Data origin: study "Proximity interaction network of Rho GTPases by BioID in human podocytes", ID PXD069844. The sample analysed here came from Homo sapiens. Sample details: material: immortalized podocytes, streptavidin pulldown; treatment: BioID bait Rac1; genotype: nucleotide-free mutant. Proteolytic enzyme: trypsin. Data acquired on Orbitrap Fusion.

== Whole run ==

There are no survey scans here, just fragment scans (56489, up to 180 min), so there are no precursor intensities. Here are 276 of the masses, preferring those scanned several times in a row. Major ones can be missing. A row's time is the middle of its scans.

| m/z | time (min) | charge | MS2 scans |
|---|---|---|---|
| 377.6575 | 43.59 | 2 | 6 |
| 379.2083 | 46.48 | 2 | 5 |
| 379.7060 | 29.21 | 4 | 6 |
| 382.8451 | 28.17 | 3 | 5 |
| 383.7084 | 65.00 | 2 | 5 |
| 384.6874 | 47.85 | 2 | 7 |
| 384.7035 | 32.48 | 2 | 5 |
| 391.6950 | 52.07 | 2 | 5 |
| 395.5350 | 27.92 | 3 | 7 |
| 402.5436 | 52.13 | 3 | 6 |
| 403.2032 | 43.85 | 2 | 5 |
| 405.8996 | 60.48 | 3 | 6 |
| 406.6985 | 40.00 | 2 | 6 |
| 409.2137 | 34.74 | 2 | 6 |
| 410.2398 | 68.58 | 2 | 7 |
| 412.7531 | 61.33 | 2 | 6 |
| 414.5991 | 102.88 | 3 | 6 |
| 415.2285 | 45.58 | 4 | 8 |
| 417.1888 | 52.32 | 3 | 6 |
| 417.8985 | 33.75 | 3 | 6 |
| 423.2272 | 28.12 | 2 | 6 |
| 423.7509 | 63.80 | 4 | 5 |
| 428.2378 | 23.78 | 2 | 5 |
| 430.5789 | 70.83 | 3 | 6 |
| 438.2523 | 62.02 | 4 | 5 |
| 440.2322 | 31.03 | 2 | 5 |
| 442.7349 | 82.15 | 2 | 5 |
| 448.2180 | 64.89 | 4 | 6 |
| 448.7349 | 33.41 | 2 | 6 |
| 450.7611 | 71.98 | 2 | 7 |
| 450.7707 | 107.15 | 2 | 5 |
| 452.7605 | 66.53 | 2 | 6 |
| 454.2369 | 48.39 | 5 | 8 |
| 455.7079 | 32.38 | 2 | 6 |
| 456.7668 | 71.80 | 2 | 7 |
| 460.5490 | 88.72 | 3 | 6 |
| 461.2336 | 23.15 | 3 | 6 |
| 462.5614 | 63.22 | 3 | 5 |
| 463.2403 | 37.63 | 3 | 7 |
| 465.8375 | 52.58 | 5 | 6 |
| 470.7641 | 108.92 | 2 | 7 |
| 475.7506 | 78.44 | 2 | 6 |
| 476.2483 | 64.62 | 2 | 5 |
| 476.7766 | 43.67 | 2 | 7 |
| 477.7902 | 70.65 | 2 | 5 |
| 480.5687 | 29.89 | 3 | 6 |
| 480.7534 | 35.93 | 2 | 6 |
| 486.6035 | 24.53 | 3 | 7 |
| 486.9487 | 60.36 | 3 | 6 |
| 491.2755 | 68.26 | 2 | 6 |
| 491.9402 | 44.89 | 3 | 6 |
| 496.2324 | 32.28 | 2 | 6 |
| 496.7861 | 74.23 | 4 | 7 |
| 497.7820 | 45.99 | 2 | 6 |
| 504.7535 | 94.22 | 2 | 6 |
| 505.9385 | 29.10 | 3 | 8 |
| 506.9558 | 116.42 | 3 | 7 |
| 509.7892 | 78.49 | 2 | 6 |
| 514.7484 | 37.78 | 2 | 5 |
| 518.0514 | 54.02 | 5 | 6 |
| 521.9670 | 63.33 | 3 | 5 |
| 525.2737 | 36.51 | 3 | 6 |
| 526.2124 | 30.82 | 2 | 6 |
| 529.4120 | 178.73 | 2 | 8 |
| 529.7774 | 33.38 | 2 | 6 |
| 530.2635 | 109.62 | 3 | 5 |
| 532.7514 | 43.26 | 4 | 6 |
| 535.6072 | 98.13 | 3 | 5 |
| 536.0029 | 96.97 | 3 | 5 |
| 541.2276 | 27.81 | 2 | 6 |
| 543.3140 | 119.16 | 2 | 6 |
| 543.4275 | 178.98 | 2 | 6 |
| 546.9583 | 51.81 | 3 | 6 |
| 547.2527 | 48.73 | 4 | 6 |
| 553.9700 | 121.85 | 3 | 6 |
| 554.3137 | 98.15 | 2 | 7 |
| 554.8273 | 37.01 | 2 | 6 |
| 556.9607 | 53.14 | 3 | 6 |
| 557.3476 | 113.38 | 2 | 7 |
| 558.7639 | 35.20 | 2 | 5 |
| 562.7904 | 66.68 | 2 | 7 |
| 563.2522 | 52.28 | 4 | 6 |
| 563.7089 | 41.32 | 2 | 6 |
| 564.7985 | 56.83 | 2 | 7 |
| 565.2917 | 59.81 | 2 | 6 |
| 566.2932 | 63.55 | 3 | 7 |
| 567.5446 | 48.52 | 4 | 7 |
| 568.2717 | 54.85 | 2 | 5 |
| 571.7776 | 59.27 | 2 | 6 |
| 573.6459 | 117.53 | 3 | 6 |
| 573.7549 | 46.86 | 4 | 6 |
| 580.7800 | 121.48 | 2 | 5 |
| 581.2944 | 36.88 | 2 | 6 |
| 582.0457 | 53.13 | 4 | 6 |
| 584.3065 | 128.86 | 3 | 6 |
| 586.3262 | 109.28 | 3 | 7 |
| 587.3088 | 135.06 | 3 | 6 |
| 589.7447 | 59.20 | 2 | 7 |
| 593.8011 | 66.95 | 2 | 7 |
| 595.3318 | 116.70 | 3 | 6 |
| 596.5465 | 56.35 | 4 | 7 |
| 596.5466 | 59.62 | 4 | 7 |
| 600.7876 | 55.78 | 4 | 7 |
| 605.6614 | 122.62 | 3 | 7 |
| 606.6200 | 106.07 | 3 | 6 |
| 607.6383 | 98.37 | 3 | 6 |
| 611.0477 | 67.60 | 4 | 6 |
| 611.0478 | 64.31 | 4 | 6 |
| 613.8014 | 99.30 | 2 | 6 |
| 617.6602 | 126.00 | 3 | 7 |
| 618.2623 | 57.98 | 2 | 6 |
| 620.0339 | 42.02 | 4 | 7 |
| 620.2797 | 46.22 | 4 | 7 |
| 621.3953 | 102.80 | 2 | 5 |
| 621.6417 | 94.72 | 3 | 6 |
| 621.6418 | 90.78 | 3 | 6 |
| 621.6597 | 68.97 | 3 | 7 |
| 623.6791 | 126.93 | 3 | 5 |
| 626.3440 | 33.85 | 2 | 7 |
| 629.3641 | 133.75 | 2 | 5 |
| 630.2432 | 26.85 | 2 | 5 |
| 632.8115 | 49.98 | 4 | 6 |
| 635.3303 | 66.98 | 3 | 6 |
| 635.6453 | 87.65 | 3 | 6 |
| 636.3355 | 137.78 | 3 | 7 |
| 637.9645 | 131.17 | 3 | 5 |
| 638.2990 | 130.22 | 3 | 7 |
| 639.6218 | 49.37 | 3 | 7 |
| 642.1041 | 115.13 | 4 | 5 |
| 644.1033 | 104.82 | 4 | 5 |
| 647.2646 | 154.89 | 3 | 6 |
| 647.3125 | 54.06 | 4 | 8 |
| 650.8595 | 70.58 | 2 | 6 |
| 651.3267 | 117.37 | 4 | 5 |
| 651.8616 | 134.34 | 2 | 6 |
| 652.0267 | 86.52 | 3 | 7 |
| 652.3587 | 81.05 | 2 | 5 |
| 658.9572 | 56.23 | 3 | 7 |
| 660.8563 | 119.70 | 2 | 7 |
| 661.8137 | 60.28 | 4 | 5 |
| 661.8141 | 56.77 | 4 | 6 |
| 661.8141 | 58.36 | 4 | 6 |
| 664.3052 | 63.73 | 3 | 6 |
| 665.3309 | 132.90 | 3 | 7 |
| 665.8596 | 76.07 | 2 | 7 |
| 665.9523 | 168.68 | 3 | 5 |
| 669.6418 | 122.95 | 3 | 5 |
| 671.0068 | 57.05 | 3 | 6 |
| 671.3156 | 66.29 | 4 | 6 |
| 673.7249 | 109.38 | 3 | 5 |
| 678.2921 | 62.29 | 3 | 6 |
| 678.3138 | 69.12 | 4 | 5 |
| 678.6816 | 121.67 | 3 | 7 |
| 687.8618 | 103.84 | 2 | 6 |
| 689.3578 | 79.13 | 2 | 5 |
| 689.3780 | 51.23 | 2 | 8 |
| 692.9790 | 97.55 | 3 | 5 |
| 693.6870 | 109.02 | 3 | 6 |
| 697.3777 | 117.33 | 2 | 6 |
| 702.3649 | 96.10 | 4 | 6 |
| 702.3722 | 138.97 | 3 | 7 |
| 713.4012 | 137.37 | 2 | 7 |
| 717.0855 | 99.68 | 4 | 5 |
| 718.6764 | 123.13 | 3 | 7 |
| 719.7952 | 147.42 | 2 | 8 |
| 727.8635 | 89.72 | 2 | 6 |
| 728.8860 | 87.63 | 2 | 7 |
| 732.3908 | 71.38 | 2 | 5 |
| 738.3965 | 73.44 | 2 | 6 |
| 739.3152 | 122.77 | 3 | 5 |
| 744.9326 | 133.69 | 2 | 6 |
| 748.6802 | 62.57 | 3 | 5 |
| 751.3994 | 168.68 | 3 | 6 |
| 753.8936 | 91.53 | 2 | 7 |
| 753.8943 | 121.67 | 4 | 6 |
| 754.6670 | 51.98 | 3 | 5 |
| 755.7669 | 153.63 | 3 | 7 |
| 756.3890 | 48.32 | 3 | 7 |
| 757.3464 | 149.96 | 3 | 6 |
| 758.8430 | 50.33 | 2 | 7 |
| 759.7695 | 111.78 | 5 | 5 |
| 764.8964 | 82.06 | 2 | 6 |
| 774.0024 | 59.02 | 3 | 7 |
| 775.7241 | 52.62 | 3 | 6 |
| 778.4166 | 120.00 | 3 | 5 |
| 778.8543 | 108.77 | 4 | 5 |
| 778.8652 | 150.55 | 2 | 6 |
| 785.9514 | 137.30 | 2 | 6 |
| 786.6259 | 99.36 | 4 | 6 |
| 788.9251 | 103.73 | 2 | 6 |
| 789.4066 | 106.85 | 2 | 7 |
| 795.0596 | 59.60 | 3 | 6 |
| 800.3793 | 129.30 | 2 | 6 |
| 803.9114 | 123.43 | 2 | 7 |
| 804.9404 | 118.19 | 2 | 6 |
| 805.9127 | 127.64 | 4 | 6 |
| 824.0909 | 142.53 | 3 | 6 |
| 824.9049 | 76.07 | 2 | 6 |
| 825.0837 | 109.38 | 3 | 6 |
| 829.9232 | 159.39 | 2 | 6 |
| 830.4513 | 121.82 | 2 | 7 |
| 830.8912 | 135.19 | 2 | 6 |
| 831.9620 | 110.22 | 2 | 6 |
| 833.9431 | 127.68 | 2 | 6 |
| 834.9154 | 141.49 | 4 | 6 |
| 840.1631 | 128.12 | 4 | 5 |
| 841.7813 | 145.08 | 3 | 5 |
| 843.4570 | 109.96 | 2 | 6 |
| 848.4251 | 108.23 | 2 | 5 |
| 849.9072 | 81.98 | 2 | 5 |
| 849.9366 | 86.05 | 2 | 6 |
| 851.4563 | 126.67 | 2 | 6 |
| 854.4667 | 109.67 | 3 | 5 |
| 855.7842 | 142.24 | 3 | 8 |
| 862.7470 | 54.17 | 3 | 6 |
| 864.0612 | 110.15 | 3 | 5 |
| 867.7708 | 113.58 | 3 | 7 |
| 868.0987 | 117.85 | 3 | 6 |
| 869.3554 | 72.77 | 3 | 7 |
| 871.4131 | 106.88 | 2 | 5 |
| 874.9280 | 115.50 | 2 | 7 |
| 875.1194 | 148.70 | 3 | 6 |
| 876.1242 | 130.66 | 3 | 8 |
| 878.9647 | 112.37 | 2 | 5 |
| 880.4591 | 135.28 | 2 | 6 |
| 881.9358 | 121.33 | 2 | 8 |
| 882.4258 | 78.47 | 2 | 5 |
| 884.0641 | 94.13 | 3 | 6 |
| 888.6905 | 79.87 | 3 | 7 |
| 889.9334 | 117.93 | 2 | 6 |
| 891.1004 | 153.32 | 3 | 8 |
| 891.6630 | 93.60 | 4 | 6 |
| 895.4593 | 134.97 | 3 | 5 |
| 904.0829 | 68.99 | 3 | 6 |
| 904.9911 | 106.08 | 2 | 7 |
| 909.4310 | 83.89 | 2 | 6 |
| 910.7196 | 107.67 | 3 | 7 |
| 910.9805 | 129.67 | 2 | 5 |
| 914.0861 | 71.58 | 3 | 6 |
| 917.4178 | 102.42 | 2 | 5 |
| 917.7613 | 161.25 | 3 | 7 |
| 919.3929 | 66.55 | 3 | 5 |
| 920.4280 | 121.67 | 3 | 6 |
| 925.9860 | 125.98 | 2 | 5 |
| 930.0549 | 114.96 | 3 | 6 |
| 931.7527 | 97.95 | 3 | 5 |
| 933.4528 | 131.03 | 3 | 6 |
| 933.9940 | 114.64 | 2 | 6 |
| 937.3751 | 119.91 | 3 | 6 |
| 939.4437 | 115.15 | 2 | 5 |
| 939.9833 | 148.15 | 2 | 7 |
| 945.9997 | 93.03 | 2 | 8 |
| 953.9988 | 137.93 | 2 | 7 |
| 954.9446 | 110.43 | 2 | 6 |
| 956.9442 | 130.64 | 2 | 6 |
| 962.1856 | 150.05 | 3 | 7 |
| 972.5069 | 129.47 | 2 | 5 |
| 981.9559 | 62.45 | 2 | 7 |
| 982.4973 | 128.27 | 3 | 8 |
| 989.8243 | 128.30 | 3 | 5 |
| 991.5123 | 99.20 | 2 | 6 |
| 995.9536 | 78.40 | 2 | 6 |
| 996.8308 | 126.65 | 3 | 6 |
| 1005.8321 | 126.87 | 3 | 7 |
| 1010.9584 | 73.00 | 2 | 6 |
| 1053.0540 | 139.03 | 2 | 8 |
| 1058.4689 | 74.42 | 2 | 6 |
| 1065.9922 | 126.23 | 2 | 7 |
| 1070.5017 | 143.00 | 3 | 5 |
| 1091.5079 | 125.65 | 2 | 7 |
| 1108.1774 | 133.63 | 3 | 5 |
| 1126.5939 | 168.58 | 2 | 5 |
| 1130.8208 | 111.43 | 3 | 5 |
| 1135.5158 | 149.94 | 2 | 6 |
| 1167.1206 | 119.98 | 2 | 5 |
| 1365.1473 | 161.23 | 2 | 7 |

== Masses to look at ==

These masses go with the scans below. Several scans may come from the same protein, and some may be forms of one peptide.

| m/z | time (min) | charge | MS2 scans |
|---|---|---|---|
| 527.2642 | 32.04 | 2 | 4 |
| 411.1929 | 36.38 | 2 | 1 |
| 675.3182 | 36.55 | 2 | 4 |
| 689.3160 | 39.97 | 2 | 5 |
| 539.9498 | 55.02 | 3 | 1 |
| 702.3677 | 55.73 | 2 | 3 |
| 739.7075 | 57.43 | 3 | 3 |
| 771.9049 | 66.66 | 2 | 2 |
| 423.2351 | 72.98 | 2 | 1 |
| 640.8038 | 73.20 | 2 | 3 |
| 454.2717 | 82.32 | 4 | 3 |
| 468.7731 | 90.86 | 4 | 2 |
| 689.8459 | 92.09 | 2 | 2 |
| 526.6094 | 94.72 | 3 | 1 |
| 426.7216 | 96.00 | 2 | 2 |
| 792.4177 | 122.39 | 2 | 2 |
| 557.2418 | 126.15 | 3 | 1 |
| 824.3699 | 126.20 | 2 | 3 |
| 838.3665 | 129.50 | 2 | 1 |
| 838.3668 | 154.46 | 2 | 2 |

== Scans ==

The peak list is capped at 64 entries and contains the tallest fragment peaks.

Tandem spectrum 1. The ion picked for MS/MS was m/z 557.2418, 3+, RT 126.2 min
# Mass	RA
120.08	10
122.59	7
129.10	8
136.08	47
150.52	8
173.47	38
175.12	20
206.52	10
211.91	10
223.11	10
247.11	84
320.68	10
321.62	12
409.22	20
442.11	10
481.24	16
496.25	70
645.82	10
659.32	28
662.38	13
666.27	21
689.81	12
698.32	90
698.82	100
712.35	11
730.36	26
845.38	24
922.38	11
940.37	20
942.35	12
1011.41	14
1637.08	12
Explained peaks:
175.12  y1
409.22  y3
496.25  y4
659.32  y5
730.36  y6
845.38  y7
698.32  y12^2
940.37  b8
1011.41  b9
712.35  y6-H2O
922.38  b8-H2O
247.11  a2
120.08  immonium F
136.08  immonium Y
698.82  y12^2 13C
Peptide candidates: {"C(cm)LSEQIADAYSSFR + a sodium ion in place of a proton (+21.982 Da) (site open)": 0.90}
Source protein: Torsin-1A-interacting protein 1 (TOR1AIP1, Q5JTV8)

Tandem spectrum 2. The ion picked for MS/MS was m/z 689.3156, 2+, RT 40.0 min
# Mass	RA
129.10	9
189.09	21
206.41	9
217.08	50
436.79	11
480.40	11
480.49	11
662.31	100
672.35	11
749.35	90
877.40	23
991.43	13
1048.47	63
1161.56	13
Explained peaks:
662.31  y6
749.35  y7
877.40  y8
1048.47  y10
1161.56  y11
217.08  b2
189.09  a2
Peptide candidates: {"SELGNQSPS(fo)TSSR": 0.25, "SELGNQSPSTS(fo)SR": 0.25, "SELGNQSPSTSS(fo)R": 0.25, "SELGNQSPST(fo)SSR": 0.10}
The fragments leave the site open.
Source protein: Torsin-1A-interacting protein 1 (TOR1AIP1, Q5JTV8)

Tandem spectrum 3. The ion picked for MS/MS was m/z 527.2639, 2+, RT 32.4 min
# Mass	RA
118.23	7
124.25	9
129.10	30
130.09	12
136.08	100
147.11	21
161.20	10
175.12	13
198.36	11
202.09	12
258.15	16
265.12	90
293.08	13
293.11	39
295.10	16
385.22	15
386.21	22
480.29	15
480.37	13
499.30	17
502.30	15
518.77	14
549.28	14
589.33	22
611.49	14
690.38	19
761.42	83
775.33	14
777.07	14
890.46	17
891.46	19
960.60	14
Explained peaks:
147.11  y1
502.30  y4
589.33  y5
690.38  y6
761.42  y7
890.46  y8
293.11  b2
129.10  y1-H2O
130.09  y1-NH3
385.22  y3-H2O
386.21  y3-NH3
265.12  a2
136.08  immonium Y
891.46  y8 13C
Peptide candidates: {"YEATSVQQK": 0.99}
Source protein: Torsin-1A-interacting protein 1 (TOR1AIP1, Q5JTV8)

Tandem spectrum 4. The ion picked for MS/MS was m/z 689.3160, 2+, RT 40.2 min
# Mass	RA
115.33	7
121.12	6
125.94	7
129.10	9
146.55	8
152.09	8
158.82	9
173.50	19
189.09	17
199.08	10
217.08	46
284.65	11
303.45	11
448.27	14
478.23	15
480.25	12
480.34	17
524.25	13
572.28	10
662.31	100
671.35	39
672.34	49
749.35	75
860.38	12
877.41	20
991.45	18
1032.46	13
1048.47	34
Explained peaks:
478.23  y4
662.31  y6
749.35  y7
877.41  y8
991.45  y9
1048.47  y10
217.08  b2
860.38  y8-NH3
572.28  y11-H2O^2
199.08  b2-H2O
189.09  a2
Peptide candidates: {"SELGNQSPSTSS(fo)R": 0.35, "SELGNQSPSTS(fo)SR": 0.35, "SELGNQSPST(fo)SSR": 0.15, "SELGNQSPS(fo)TSSR": 0.05}
The fragments leave the site open.
Source protein: Torsin-1A-interacting protein 1 (TOR1AIP1, Q5JTV8)

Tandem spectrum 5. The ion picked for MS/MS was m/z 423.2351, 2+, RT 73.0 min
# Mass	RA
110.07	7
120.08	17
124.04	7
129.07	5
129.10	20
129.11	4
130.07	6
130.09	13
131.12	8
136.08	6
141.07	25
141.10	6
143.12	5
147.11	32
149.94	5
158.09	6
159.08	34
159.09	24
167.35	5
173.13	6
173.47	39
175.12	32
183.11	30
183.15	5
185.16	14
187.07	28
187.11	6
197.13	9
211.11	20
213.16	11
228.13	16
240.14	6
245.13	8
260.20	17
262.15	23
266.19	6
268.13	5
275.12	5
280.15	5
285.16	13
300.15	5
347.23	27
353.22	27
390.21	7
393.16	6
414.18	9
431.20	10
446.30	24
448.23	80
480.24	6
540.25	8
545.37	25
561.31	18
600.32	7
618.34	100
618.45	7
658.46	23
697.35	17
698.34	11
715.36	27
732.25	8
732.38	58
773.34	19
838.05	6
Explained peaks:
175.12  y1
262.15  y2
448.23  y3
561.31  y4
618.34  y5
732.38  y6
228.13  b2
285.16  b3
158.09  y1-NH3
245.13  y2-NH3
431.20  y3-NH3
600.32  y5-H2O
715.36  y6-NH3
211.11  b2-NH3
268.13  b3-NH3
159.09  immonium W
Peptide candidates: {"LNGLWSR": 0.99}
Source protein: Torsin-1A-interacting protein 1 (TOR1AIP1, Q5JTV8)
Apparently also in the isolation window: GELVVSLK, 2+, precursor 422.76. Ions: y1 147.11, b2 187.07, y2 260.20, b3 300.15, y3 347.23, y4 446.30, y5 545.37

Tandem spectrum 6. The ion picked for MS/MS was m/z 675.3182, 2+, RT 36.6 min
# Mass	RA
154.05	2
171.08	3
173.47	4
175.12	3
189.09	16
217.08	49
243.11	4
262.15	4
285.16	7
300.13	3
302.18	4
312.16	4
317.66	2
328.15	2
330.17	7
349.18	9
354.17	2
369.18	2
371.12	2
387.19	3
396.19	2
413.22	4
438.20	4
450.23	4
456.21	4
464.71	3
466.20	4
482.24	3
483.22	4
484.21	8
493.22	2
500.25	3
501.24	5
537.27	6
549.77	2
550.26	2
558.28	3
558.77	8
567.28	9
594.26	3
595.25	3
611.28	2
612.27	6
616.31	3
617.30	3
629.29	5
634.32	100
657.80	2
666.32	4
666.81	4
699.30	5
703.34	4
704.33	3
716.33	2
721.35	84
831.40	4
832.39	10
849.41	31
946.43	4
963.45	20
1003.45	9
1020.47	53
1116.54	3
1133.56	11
Explained peaks:
175.12  y1
262.15  y2
349.18  y3
450.23  y4
537.27  y5
634.32  y6
317.66  y6^2
721.35  y7
849.41  y8
963.45  y9
1020.47  y10
1133.56  y11
567.28  y11^2
217.08  b2
330.17  b3
387.19  b4
501.24  b5
629.29  b6
716.33  b7
616.31  y6-H2O
617.30  y6-NH3
703.34  y7-H2O
831.40  y8-H2O
832.39  y8-NH3
946.43  y9-NH3
1003.45  y10-NH3
1116.54  y11-NH3
558.28  y11-H2O^2
558.77  y11-NH3^2
312.16  b3-H2O
369.18  b4-H2O
483.22  b5-H2O
484.21  b5-NH3
611.28  b6-H2O
612.27  b6-NH3
699.30  b7-NH3
189.09  a2
666.32  prec-H2O^2
666.81  prec-NH3^2
243.11  internal NQ
285.16  internal LGN
300.13  internal GNQ
413.22  internal LGNQ
Peptide candidates: {"SELGNQSPSTSSR": 0.99}
Source protein: Torsin-1A-interacting protein 1 (TOR1AIP1, Q5JTV8)

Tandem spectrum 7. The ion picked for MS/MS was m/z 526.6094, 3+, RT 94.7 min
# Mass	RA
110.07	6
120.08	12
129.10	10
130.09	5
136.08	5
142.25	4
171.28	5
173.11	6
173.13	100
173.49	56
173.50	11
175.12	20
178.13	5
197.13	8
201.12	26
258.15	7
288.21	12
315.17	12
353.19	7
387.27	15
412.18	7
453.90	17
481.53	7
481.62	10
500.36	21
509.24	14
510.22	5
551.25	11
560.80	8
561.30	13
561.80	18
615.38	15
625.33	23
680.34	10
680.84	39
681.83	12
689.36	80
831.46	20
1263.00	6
Explained peaks:
175.12  y1
288.21  y2
387.27  y3
500.36  y4
615.38  y5
831.46  y7
625.33  y11^2
689.36  y12^2
201.12  b2
551.25  b5
680.34  y12-H2O^2
680.84  y12-NH3^2
173.13  a2
197.13  internal PV
Peptide candidates: {"SIQEAPVSEDLVIR, carrying a sodium ion in place of a proton (+21.982 Da) at an undetermined site": 0.90}
Source protein: Torsin-1A-interacting protein 1 (TOR1AIP1, Q5JTV8)

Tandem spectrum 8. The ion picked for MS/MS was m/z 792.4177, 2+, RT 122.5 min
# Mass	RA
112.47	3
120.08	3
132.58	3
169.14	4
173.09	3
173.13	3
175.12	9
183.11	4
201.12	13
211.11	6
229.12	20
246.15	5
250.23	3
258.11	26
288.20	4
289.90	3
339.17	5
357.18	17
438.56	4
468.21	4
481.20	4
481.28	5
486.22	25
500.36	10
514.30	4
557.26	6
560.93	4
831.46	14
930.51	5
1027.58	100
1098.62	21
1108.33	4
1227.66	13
Compared with scan 7, the neutral mass is about 6.01 Da heavier. Shared peaks include scan 7's y1, y2, y4 and y7. Shifted by that mass: that scan's b5 to 557.26.
Explained peaks:
175.12  y1
288.20  y2
500.36  y4
831.46  y7
1027.58  y9
514.30  y9^2
1098.62  y10
1227.66  y11
229.12  b2
357.18  b3
486.22  b4
557.26  b5
211.11  b2-H2O
339.17  b3-H2O
468.21  b4-H2O
201.12  a2
258.11  internal QE
Peptide candidates: {"(fo)-SIQEAPVSEDLVIR": 0.65, "S(fo)IQEAPVSEDLVIR": 0.20}
The fragments leave the site open.
Source protein: Torsin-1A-interacting protein 1 (TOR1AIP1, Q5JTV8)

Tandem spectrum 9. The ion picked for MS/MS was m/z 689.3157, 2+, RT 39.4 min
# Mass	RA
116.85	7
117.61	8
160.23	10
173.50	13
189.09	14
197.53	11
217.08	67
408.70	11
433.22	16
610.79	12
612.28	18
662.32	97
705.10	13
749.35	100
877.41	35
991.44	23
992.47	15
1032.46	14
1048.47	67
Explained peaks:
662.32  y6
749.35  y7
877.41  y8
1048.47  y10
217.08  b2
189.09  a2
Peptide candidates: {"SELGNQSPS(fo)TSSR": 0.25, "SELGNQSPSTS(fo)SR": 0.25, "SELGNQSPSTSS(fo)R": 0.25, "SELGNQSPST(fo)SSR": 0.10}
The fragments leave the site open.
Source protein: Torsin-1A-interacting protein 1 (TOR1AIP1, Q5JTV8)

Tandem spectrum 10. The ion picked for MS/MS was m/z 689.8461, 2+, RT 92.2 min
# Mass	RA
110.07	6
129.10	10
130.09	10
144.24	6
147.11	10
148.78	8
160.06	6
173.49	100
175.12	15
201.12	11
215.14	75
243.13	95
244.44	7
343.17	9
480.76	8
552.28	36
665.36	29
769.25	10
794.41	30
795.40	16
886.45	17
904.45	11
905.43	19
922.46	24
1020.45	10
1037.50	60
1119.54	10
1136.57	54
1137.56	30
Explained peaks:
147.11  y1
552.28  y5
665.36  y6
794.41  y7
922.46  y8
1037.50  y9
1136.57  y10
243.13  b2
129.10  y1-H2O
130.09  y1-NH3
904.45  y8-H2O
1119.54  y10-NH3
215.14  a2
201.12  internal LS
Peptide candidates: {"LEVDQELSNGFK": 0.99}
Source protein: Torsin-1A-interacting protein 1 (TOR1AIP1, Q5JTV8)

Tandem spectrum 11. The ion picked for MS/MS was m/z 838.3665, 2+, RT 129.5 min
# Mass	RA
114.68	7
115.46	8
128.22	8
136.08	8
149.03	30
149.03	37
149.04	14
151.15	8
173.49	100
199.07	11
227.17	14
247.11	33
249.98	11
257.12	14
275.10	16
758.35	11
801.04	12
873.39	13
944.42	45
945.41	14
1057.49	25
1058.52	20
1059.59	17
Explained peaks:
758.35  y6
873.39  y7
944.42  y8
1057.49  y9
275.10  b2
247.11  a2
136.08  immonium Y
Peptide candidates: {"C(cm)LSEQIADAYS(fo)SFR": 0.20, "C(cm)LSEQIADAYSS(fo)FR": 0.20}
The fragments leave the site open.
Source protein: Torsin-1A-interacting protein 1 (TOR1AIP1, Q5JTV8), if the peptide is right

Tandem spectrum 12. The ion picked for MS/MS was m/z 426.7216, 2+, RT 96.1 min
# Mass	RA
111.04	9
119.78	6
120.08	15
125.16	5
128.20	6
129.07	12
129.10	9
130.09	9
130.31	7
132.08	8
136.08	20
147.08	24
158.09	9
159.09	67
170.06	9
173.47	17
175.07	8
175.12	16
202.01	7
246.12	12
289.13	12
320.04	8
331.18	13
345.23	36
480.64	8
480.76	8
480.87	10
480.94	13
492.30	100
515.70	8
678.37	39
Explained peaks:
175.12  y1
345.23  y3
492.30  y4
678.37  y5
175.07  b2
158.09  y1-NH3
331.18  y5-NH3^2
147.08  a2
120.08  immonium F
159.09  immonium W
Peptide candidates: {"SSWFGLR": 0.98}
Source protein: Rab11 family-interacting protein 5 (RAB11FIP5, Q9BXF6)

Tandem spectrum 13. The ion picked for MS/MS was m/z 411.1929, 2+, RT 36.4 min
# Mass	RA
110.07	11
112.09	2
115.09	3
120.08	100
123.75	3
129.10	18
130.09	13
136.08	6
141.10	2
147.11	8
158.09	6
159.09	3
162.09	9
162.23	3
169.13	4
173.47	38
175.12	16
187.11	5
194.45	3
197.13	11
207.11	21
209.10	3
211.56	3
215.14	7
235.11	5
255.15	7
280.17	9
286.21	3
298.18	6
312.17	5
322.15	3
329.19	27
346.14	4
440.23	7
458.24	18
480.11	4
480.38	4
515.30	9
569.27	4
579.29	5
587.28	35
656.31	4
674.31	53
Explained peaks:
175.12  y1
329.19  y3
458.24  y4
587.28  y5
674.31  y6
235.11  b2
158.09  y1-NH3
255.15  y2-NH3
312.17  y3-NH3
440.23  y4-H2O
569.27  y5-H2O
656.31  y6-H2O
346.14  b3-H2O
207.11  a2
112.09  immonium R-NH3
120.08  immonium F
Peptide candidates: {"FSEEGPR": 0.99}
Source protein: Rab11 family-interacting protein 5 (RAB11FIP5, Q9BXF6)

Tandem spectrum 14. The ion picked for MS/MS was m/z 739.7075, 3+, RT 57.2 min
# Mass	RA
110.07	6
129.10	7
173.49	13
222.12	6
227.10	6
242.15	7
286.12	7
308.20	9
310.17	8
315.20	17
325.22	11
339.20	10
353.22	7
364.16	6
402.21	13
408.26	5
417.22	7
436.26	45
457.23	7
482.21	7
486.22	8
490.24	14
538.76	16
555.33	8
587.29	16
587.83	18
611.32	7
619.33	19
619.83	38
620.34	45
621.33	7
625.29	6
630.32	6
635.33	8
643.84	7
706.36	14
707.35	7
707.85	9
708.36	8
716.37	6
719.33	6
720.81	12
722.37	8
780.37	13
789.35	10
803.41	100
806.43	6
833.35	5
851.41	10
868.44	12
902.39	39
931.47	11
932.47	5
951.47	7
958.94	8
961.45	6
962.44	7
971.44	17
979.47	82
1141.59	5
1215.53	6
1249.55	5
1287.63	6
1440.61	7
Explained peaks:
619.33  y5
310.17  y5^2
706.36  y6
803.41  y7
402.21  y7^2
931.47  y8
619.83  y11^2
242.15  b2
635.33  b5
722.37  b6
851.41  b7
979.47  b8
490.24  b8^2
538.76  b9^2
587.29  b10^2
643.84  b11^2
707.85  b12^2
555.33  y5-CH4SO
457.23  y8-H2O^2
611.32  y11-NH3^2
961.45  b8-H2O
962.44  b8-NH3
951.47  a8
308.20  internal PPL
339.20  internal PLQ
436.26  internal QPPL
110.07  immonium H
620.34  y11^2 13C
Peptide candidates: {"LQQQHSEQPPLQPSPVM(ox)TR": 0.99}
Source protein: Torsin-1A-interacting protein 1 (TOR1AIP1, Q5JTV8)

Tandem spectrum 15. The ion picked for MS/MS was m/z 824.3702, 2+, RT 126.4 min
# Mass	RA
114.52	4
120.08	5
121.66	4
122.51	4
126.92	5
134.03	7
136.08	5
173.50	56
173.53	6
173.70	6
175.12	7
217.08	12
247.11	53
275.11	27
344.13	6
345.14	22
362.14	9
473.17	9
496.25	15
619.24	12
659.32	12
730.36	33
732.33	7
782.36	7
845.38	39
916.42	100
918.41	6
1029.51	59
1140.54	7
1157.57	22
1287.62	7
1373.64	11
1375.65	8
Compared with scan 1, this peptide measures about 21.98 Da lighter. Recurring here: scan 1's y1, y4, y5, y6 and y7.
Explained peaks:
175.12  y1
496.25  y4
659.32  y5
730.36  y6
845.38  y7
916.42  y8
1029.51  y9
1157.57  y10
1373.64  y12
275.11  b2
362.14  b3
619.24  b5
732.33  b6
1140.54  y10-NH3
344.13  b3-H2O
473.17  b4-H2O
134.03  a1
247.11  a2
217.08  internal SE
345.14  internal SEQ
120.08  immonium F
136.08  immonium Y
Peptide candidates: {"C(cm)LSEQIADAYSSFR": 0.99}
Source protein: Torsin-1A-interacting protein 1 (TOR1AIP1, Q5JTV8)

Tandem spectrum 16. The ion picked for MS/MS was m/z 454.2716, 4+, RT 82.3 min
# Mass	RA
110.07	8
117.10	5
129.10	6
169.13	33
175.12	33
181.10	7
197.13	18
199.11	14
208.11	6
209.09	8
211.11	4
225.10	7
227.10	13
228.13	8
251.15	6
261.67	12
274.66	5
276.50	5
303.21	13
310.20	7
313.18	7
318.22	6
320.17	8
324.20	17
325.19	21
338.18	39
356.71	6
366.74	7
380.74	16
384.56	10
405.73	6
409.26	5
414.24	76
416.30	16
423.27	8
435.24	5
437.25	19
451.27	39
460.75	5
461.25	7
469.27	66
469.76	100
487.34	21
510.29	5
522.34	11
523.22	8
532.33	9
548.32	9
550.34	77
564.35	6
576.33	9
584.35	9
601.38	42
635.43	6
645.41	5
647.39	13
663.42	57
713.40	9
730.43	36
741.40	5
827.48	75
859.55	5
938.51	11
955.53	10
Explained peaks:
175.12  y1
303.21  y2
416.30  y3
487.34  y4
601.38  y5
730.43  y6
827.48  y7
414.24  y7^2
276.50  y7^3
955.53  y8
576.33  y10^2
384.56  y10^3
338.18  b3
451.27  b4
550.34  b5
663.42  b6
380.74  b7^2
859.55  b8
584.35  y5-NH3
713.40  y6-NH3
356.71  y6-H2O^2
405.73  y7-NH3^2
938.51  y8-NH3
469.27  y8-H2O^2
469.76  y8-NH3^2
320.17  b3-H2O
532.33  b5-H2O
645.41  b6-H2O
423.27  a4
522.34  a5
635.43  a6
169.13  internal PV-CO
197.13  internal PV
199.11  internal PE-CO
209.09  internal PE-H2O
225.10  internal SH
227.10  internal PE
228.13  internal VQ
251.15  internal HL
325.19  internal PVQ
437.25  internal SHLV
110.07  immonium H
Peptide candidates: {"ISHLVLPVQPENALKR": 0.99}
Source protein: Torsin-1A-interacting protein 1 (TOR1AIP1, Q5JTV8)

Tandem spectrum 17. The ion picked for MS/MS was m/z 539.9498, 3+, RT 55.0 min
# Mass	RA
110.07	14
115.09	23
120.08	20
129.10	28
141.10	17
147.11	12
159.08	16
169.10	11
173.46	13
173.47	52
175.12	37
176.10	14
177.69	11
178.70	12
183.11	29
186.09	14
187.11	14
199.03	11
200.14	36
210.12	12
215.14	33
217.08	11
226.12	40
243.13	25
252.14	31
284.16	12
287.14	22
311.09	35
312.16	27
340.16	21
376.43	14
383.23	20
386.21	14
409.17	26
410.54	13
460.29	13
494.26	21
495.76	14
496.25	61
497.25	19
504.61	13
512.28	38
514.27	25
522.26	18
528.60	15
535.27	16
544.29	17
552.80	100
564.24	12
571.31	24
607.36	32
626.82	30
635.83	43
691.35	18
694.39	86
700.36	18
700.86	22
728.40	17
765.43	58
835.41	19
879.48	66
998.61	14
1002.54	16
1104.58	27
Explained peaks:
175.12  y1
460.29  y3
607.36  y4
694.39  y5
765.43  y6
879.48  y7
1104.58  y9
552.80  y9^2
386.21  b4
514.27  b5
210.12  b2-H2O
312.16  b3-NH3
496.25  b5-H2O
835.41  b8-H2O
200.14  a2
287.14  internal TGQ
340.16  internal PQN
120.08  immonium F
Peptide candidates: {"QVTGQPQNASFVK(cm)R": 0.70}
Source protein: Torsin-1A-interacting protein 1 (TOR1AIP1, Q5JTV8), if the peptide is right

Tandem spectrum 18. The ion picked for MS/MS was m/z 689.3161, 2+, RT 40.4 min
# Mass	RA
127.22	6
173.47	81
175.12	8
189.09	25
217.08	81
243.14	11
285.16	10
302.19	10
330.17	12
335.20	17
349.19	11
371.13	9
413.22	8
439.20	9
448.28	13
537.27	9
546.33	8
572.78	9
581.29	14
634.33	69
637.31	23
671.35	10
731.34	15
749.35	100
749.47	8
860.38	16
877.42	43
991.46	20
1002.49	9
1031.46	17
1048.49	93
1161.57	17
Compared with scan 6, the neutral mass is about 28.00 Da heavier. Recurring here: that scan's b2, b3, y1, y3, y5 and y6. Shifted by that mass: that scan's y7 to 749.35, y8 to 877.42, y9 to 991.46, y10 to 1048.49, y11 to 1161.57.
Explained peaks:
175.12  y1
349.19  y3
537.27  y5
634.33  y6
749.35  y7
877.42  y8
439.20  y8^2
991.46  y9
1048.49  y10
1161.57  y11
581.29  y11^2
217.08  b2
330.17  b3
731.34  y7-H2O
860.38  y8-NH3
1031.46  y10-NH3
572.78  y11-NH3^2
189.09  a2
243.14  internal EL
285.16  internal LGN
413.22  internal LGNQ
Peptide candidates: {"SELGNQS(fo)PSTSSR": 0.90}
Source protein: Torsin-1A-interacting protein 1 (TOR1AIP1, Q5JTV8)

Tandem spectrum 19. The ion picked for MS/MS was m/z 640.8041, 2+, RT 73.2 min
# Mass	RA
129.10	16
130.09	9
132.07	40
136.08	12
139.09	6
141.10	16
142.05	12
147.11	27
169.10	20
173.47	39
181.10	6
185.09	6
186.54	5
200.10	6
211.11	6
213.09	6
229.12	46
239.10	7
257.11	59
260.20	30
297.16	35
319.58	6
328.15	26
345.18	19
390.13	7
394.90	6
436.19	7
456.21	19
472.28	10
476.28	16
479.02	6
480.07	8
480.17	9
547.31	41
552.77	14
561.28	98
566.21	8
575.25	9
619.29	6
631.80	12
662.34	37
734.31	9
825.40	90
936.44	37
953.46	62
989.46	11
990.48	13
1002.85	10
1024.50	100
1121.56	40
Explained peaks: none made
Peptide candidates: no peptide assigned

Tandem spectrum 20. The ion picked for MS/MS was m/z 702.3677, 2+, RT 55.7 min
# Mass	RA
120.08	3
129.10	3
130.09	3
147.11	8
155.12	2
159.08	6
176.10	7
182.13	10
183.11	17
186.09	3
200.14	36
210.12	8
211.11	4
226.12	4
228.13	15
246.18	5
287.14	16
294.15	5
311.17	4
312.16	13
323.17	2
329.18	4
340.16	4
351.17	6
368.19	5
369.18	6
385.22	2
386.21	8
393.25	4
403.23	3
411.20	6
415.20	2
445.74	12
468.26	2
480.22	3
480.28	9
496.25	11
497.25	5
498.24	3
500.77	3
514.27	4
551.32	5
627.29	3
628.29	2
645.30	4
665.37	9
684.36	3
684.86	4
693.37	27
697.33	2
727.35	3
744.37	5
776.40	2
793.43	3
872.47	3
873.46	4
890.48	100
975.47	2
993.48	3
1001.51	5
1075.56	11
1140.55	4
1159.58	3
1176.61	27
Explained peaks:
147.11  y1
246.18  y2
393.25  y3
480.28  y4
551.32  y5
665.37  y6
793.43  y7
890.48  y8
445.74  y8^2
1075.56  y10
1176.61  y11
228.13  b2
329.18  b3
386.21  b4
514.27  b5
129.10  y1-H2O
130.09  y1-NH3
776.40  y7-NH3
872.47  y8-H2O
873.46  y8-NH3
1001.51  y9-NH3
500.77  y9-H2O^2
1159.58  y11-NH3
210.12  b2-H2O
211.11  b2-NH3
311.17  b3-H2O
312.16  b3-NH3
368.19  b4-H2O
369.18  b4-NH3
496.25  b5-H2O
993.48  b10-H2O
1140.55  b11-H2O
200.14  a2
693.37  prec-H2O^2
159.08  internal TG
186.09  internal GQ
226.12  internal QP
287.14  internal TGQ
340.16  internal PQN
411.20  internal GQPQ
498.24  internal PQNAS
645.30  internal PQNASF
120.08  immonium F
Peptide candidates: {"QVTGQPQNASFVK": 0.99}
Source protein: Torsin-1A-interacting protein 1 (TOR1AIP1, Q5JTV8)

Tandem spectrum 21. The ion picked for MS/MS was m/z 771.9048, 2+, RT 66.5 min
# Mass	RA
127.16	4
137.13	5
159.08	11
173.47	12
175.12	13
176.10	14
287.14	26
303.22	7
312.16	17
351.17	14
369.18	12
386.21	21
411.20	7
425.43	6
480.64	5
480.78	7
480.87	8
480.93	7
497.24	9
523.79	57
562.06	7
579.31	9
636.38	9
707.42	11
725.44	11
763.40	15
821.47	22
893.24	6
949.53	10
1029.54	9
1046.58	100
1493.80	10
Explained peaks:
175.12  y1
303.22  y2
636.38  y5
707.42  y6
821.47  y7
949.53  y8
1046.58  y9
523.79  y9^2
312.16  b3
369.18  b4
497.24  b5
579.31  y10-NH3^2
351.17  b4-H2O
763.40  prec-NH3^2
159.08  internal TG
287.14  internal TGQ
386.21  internal VTGQ
Peptide candidates: {"(pyro)-QVTGQPQNASFVKR": 0.99}
Source protein: Torsin-1A-interacting protein 1 (TOR1AIP1, Q5JTV8)

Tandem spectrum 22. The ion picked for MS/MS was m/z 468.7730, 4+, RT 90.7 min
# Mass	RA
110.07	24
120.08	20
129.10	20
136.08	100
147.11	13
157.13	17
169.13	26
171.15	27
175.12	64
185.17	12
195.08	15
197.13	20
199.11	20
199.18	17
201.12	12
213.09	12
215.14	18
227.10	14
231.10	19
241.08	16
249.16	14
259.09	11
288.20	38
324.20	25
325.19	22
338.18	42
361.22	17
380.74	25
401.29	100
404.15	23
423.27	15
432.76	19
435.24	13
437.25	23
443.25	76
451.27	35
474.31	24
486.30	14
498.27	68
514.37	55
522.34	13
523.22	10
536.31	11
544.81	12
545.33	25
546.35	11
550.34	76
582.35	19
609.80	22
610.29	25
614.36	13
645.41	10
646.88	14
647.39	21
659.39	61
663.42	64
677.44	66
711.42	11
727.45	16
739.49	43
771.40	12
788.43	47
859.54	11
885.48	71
Compared with scan 16, the neutral mass is about 58.01 Da heavier. Recurring here: scan 16's b3, b4, b5, b6, b7^2, b8 and y1. Moved by the same mass: that scan's y2 to 361.22, y3 to 474.31, y5 to 659.39, y6 to 788.43, y7 to 885.48.
Explained peaks:
175.12  y1
361.22  y2
474.31  y3
659.39  y5
788.43  y6
885.48  y7
443.25  y7^2
711.42  y12^2
201.12  b2
338.18  b3
451.27  b4
550.34  b5
663.42  b6
380.74  b7^2
859.54  b8
771.40  y6-NH3
498.27  y8-H2O^2
645.41  b6-H2O
423.27  a4
522.34  a5
169.13  internal PV-CO
197.13  internal PV
199.11  internal PE-CO
227.10  internal PE
325.19  internal PVQ
437.25  internal SHLV
110.07  immonium H
Peptide candidates: {"ISHLVLPVQPENALK(cm)R": 0.75}
Source protein: Torsin-1A-interacting protein 1 (TOR1AIP1, Q5JTV8), if the peptide is right

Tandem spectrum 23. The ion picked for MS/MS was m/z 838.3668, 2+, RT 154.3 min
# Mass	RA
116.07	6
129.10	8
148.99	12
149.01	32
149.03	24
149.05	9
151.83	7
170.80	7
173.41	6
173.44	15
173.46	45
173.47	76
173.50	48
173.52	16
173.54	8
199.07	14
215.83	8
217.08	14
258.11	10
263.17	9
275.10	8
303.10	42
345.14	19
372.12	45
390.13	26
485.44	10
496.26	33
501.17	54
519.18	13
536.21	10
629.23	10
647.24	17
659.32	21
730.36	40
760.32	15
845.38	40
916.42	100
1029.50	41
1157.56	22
Compared with scan 15, the neutral mass is about 27.99 Da heavier. The peaks in common include scan 15's y4, y5, y6, y7, y8, y9 and y10. Moved by the same mass: scan 15's b2 to 303.10, b3 to 390.13, b5 to 647.24, b6 to 760.32.
Explained peaks:
496.26  y4
659.32  y5
730.36  y6
845.38  y7
916.42  y8
1029.50  y9
1157.56  y10
303.10  b2
390.13  b3
519.18  b4
647.24  b5
760.32  b6
372.12  b3-H2O
501.17  b4-H2O
629.23  b5-H2O
275.10  a2
199.07  internal SE-H2O
217.08  internal SE
258.11  internal EQ
345.14  internal SEQ
Peptide candidates: {"(fo)-C(cm)LSEQIADAYSSFR": 0.90}
Source protein: Torsin-1A-interacting protein 1 (TOR1AIP1, Q5JTV8)

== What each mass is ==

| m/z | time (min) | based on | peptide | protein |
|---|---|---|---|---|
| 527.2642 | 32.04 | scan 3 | YEATSVQQK | TOR1AIP1 |
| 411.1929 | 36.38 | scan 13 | FSEEGPR | RAB11FIP5 |
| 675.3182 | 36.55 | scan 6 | SELGNQSPSTSSR | TOR1AIP1 |
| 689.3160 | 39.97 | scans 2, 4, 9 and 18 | SELGNQS(fo)PSTSSR | TOR1AIP1 |
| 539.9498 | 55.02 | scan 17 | QVTGQPQNASFVK(cm)R (uncertain) | TOR1AIP1, if the peptide is right |
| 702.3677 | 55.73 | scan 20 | QVTGQPQNASFVK | TOR1AIP1 |
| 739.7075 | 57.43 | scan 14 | LQQQHSEQPPLQPSPVM(ox)TR | TOR1AIP1 |
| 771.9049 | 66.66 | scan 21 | (pyro)-QVTGQPQNASFVKR | TOR1AIP1 |
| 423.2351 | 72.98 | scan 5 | LNGLWSR | TOR1AIP1 |
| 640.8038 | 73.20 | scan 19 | unknown | - |
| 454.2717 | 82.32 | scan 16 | ISHLVLPVQPENALKR | TOR1AIP1 |
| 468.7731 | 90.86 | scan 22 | ISHLVLPVQPENALK(cm)R (uncertain) | TOR1AIP1, if the peptide is right |
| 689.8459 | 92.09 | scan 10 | LEVDQELSNGFK | TOR1AIP1 |
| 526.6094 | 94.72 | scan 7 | SIQEAPVSEDLVIR, carrying a sodium ion in place of a proton (+21.982 Da) at an undetermined site | TOR1AIP1 |
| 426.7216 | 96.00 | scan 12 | SSWFGLR | RAB11FIP5 |
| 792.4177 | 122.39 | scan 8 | (fo)-SIQEAPVSEDLVIR (site uncertain) | TOR1AIP1 |
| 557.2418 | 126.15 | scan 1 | C(cm)LSEQIADAYSSFR with a sodium ion in place of a proton (+21.982 Da) (unlocalised) | TOR1AIP1 |
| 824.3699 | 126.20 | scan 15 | C(cm)LSEQIADAYSSFR | TOR1AIP1 |
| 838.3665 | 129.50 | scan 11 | C(cm)LSEQIADAYS(fo)SFR (only a guess) | TOR1AIP1, if the peptide is right |
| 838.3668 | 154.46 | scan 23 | (fo)-C(cm)LSEQIADAYSSFR | TOR1AIP1 |

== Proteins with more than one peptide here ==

- Scans 1, 2, 3, 4, 5, 6, 7, 8, 9, 10, 14, 15, 16, 18, 20, 21 and 23: 10 peptides of Torsin-1A-interacting protein 1 (TOR1AIP1, Q5JTV8). These scans cover residues 130-148, 179-192, 203-211, 309-335, 424-437, 459-470 and 557-579 of its 583 residues. Scans 11, 17 and 22 may belong here too.
- Scans 12 and 13: 2 peptides of Rab11 family-interacting protein 5 (RAB11FIP5, Q9BXF6). These scans cover residues 375-381 and 507-513 of its 653 residues.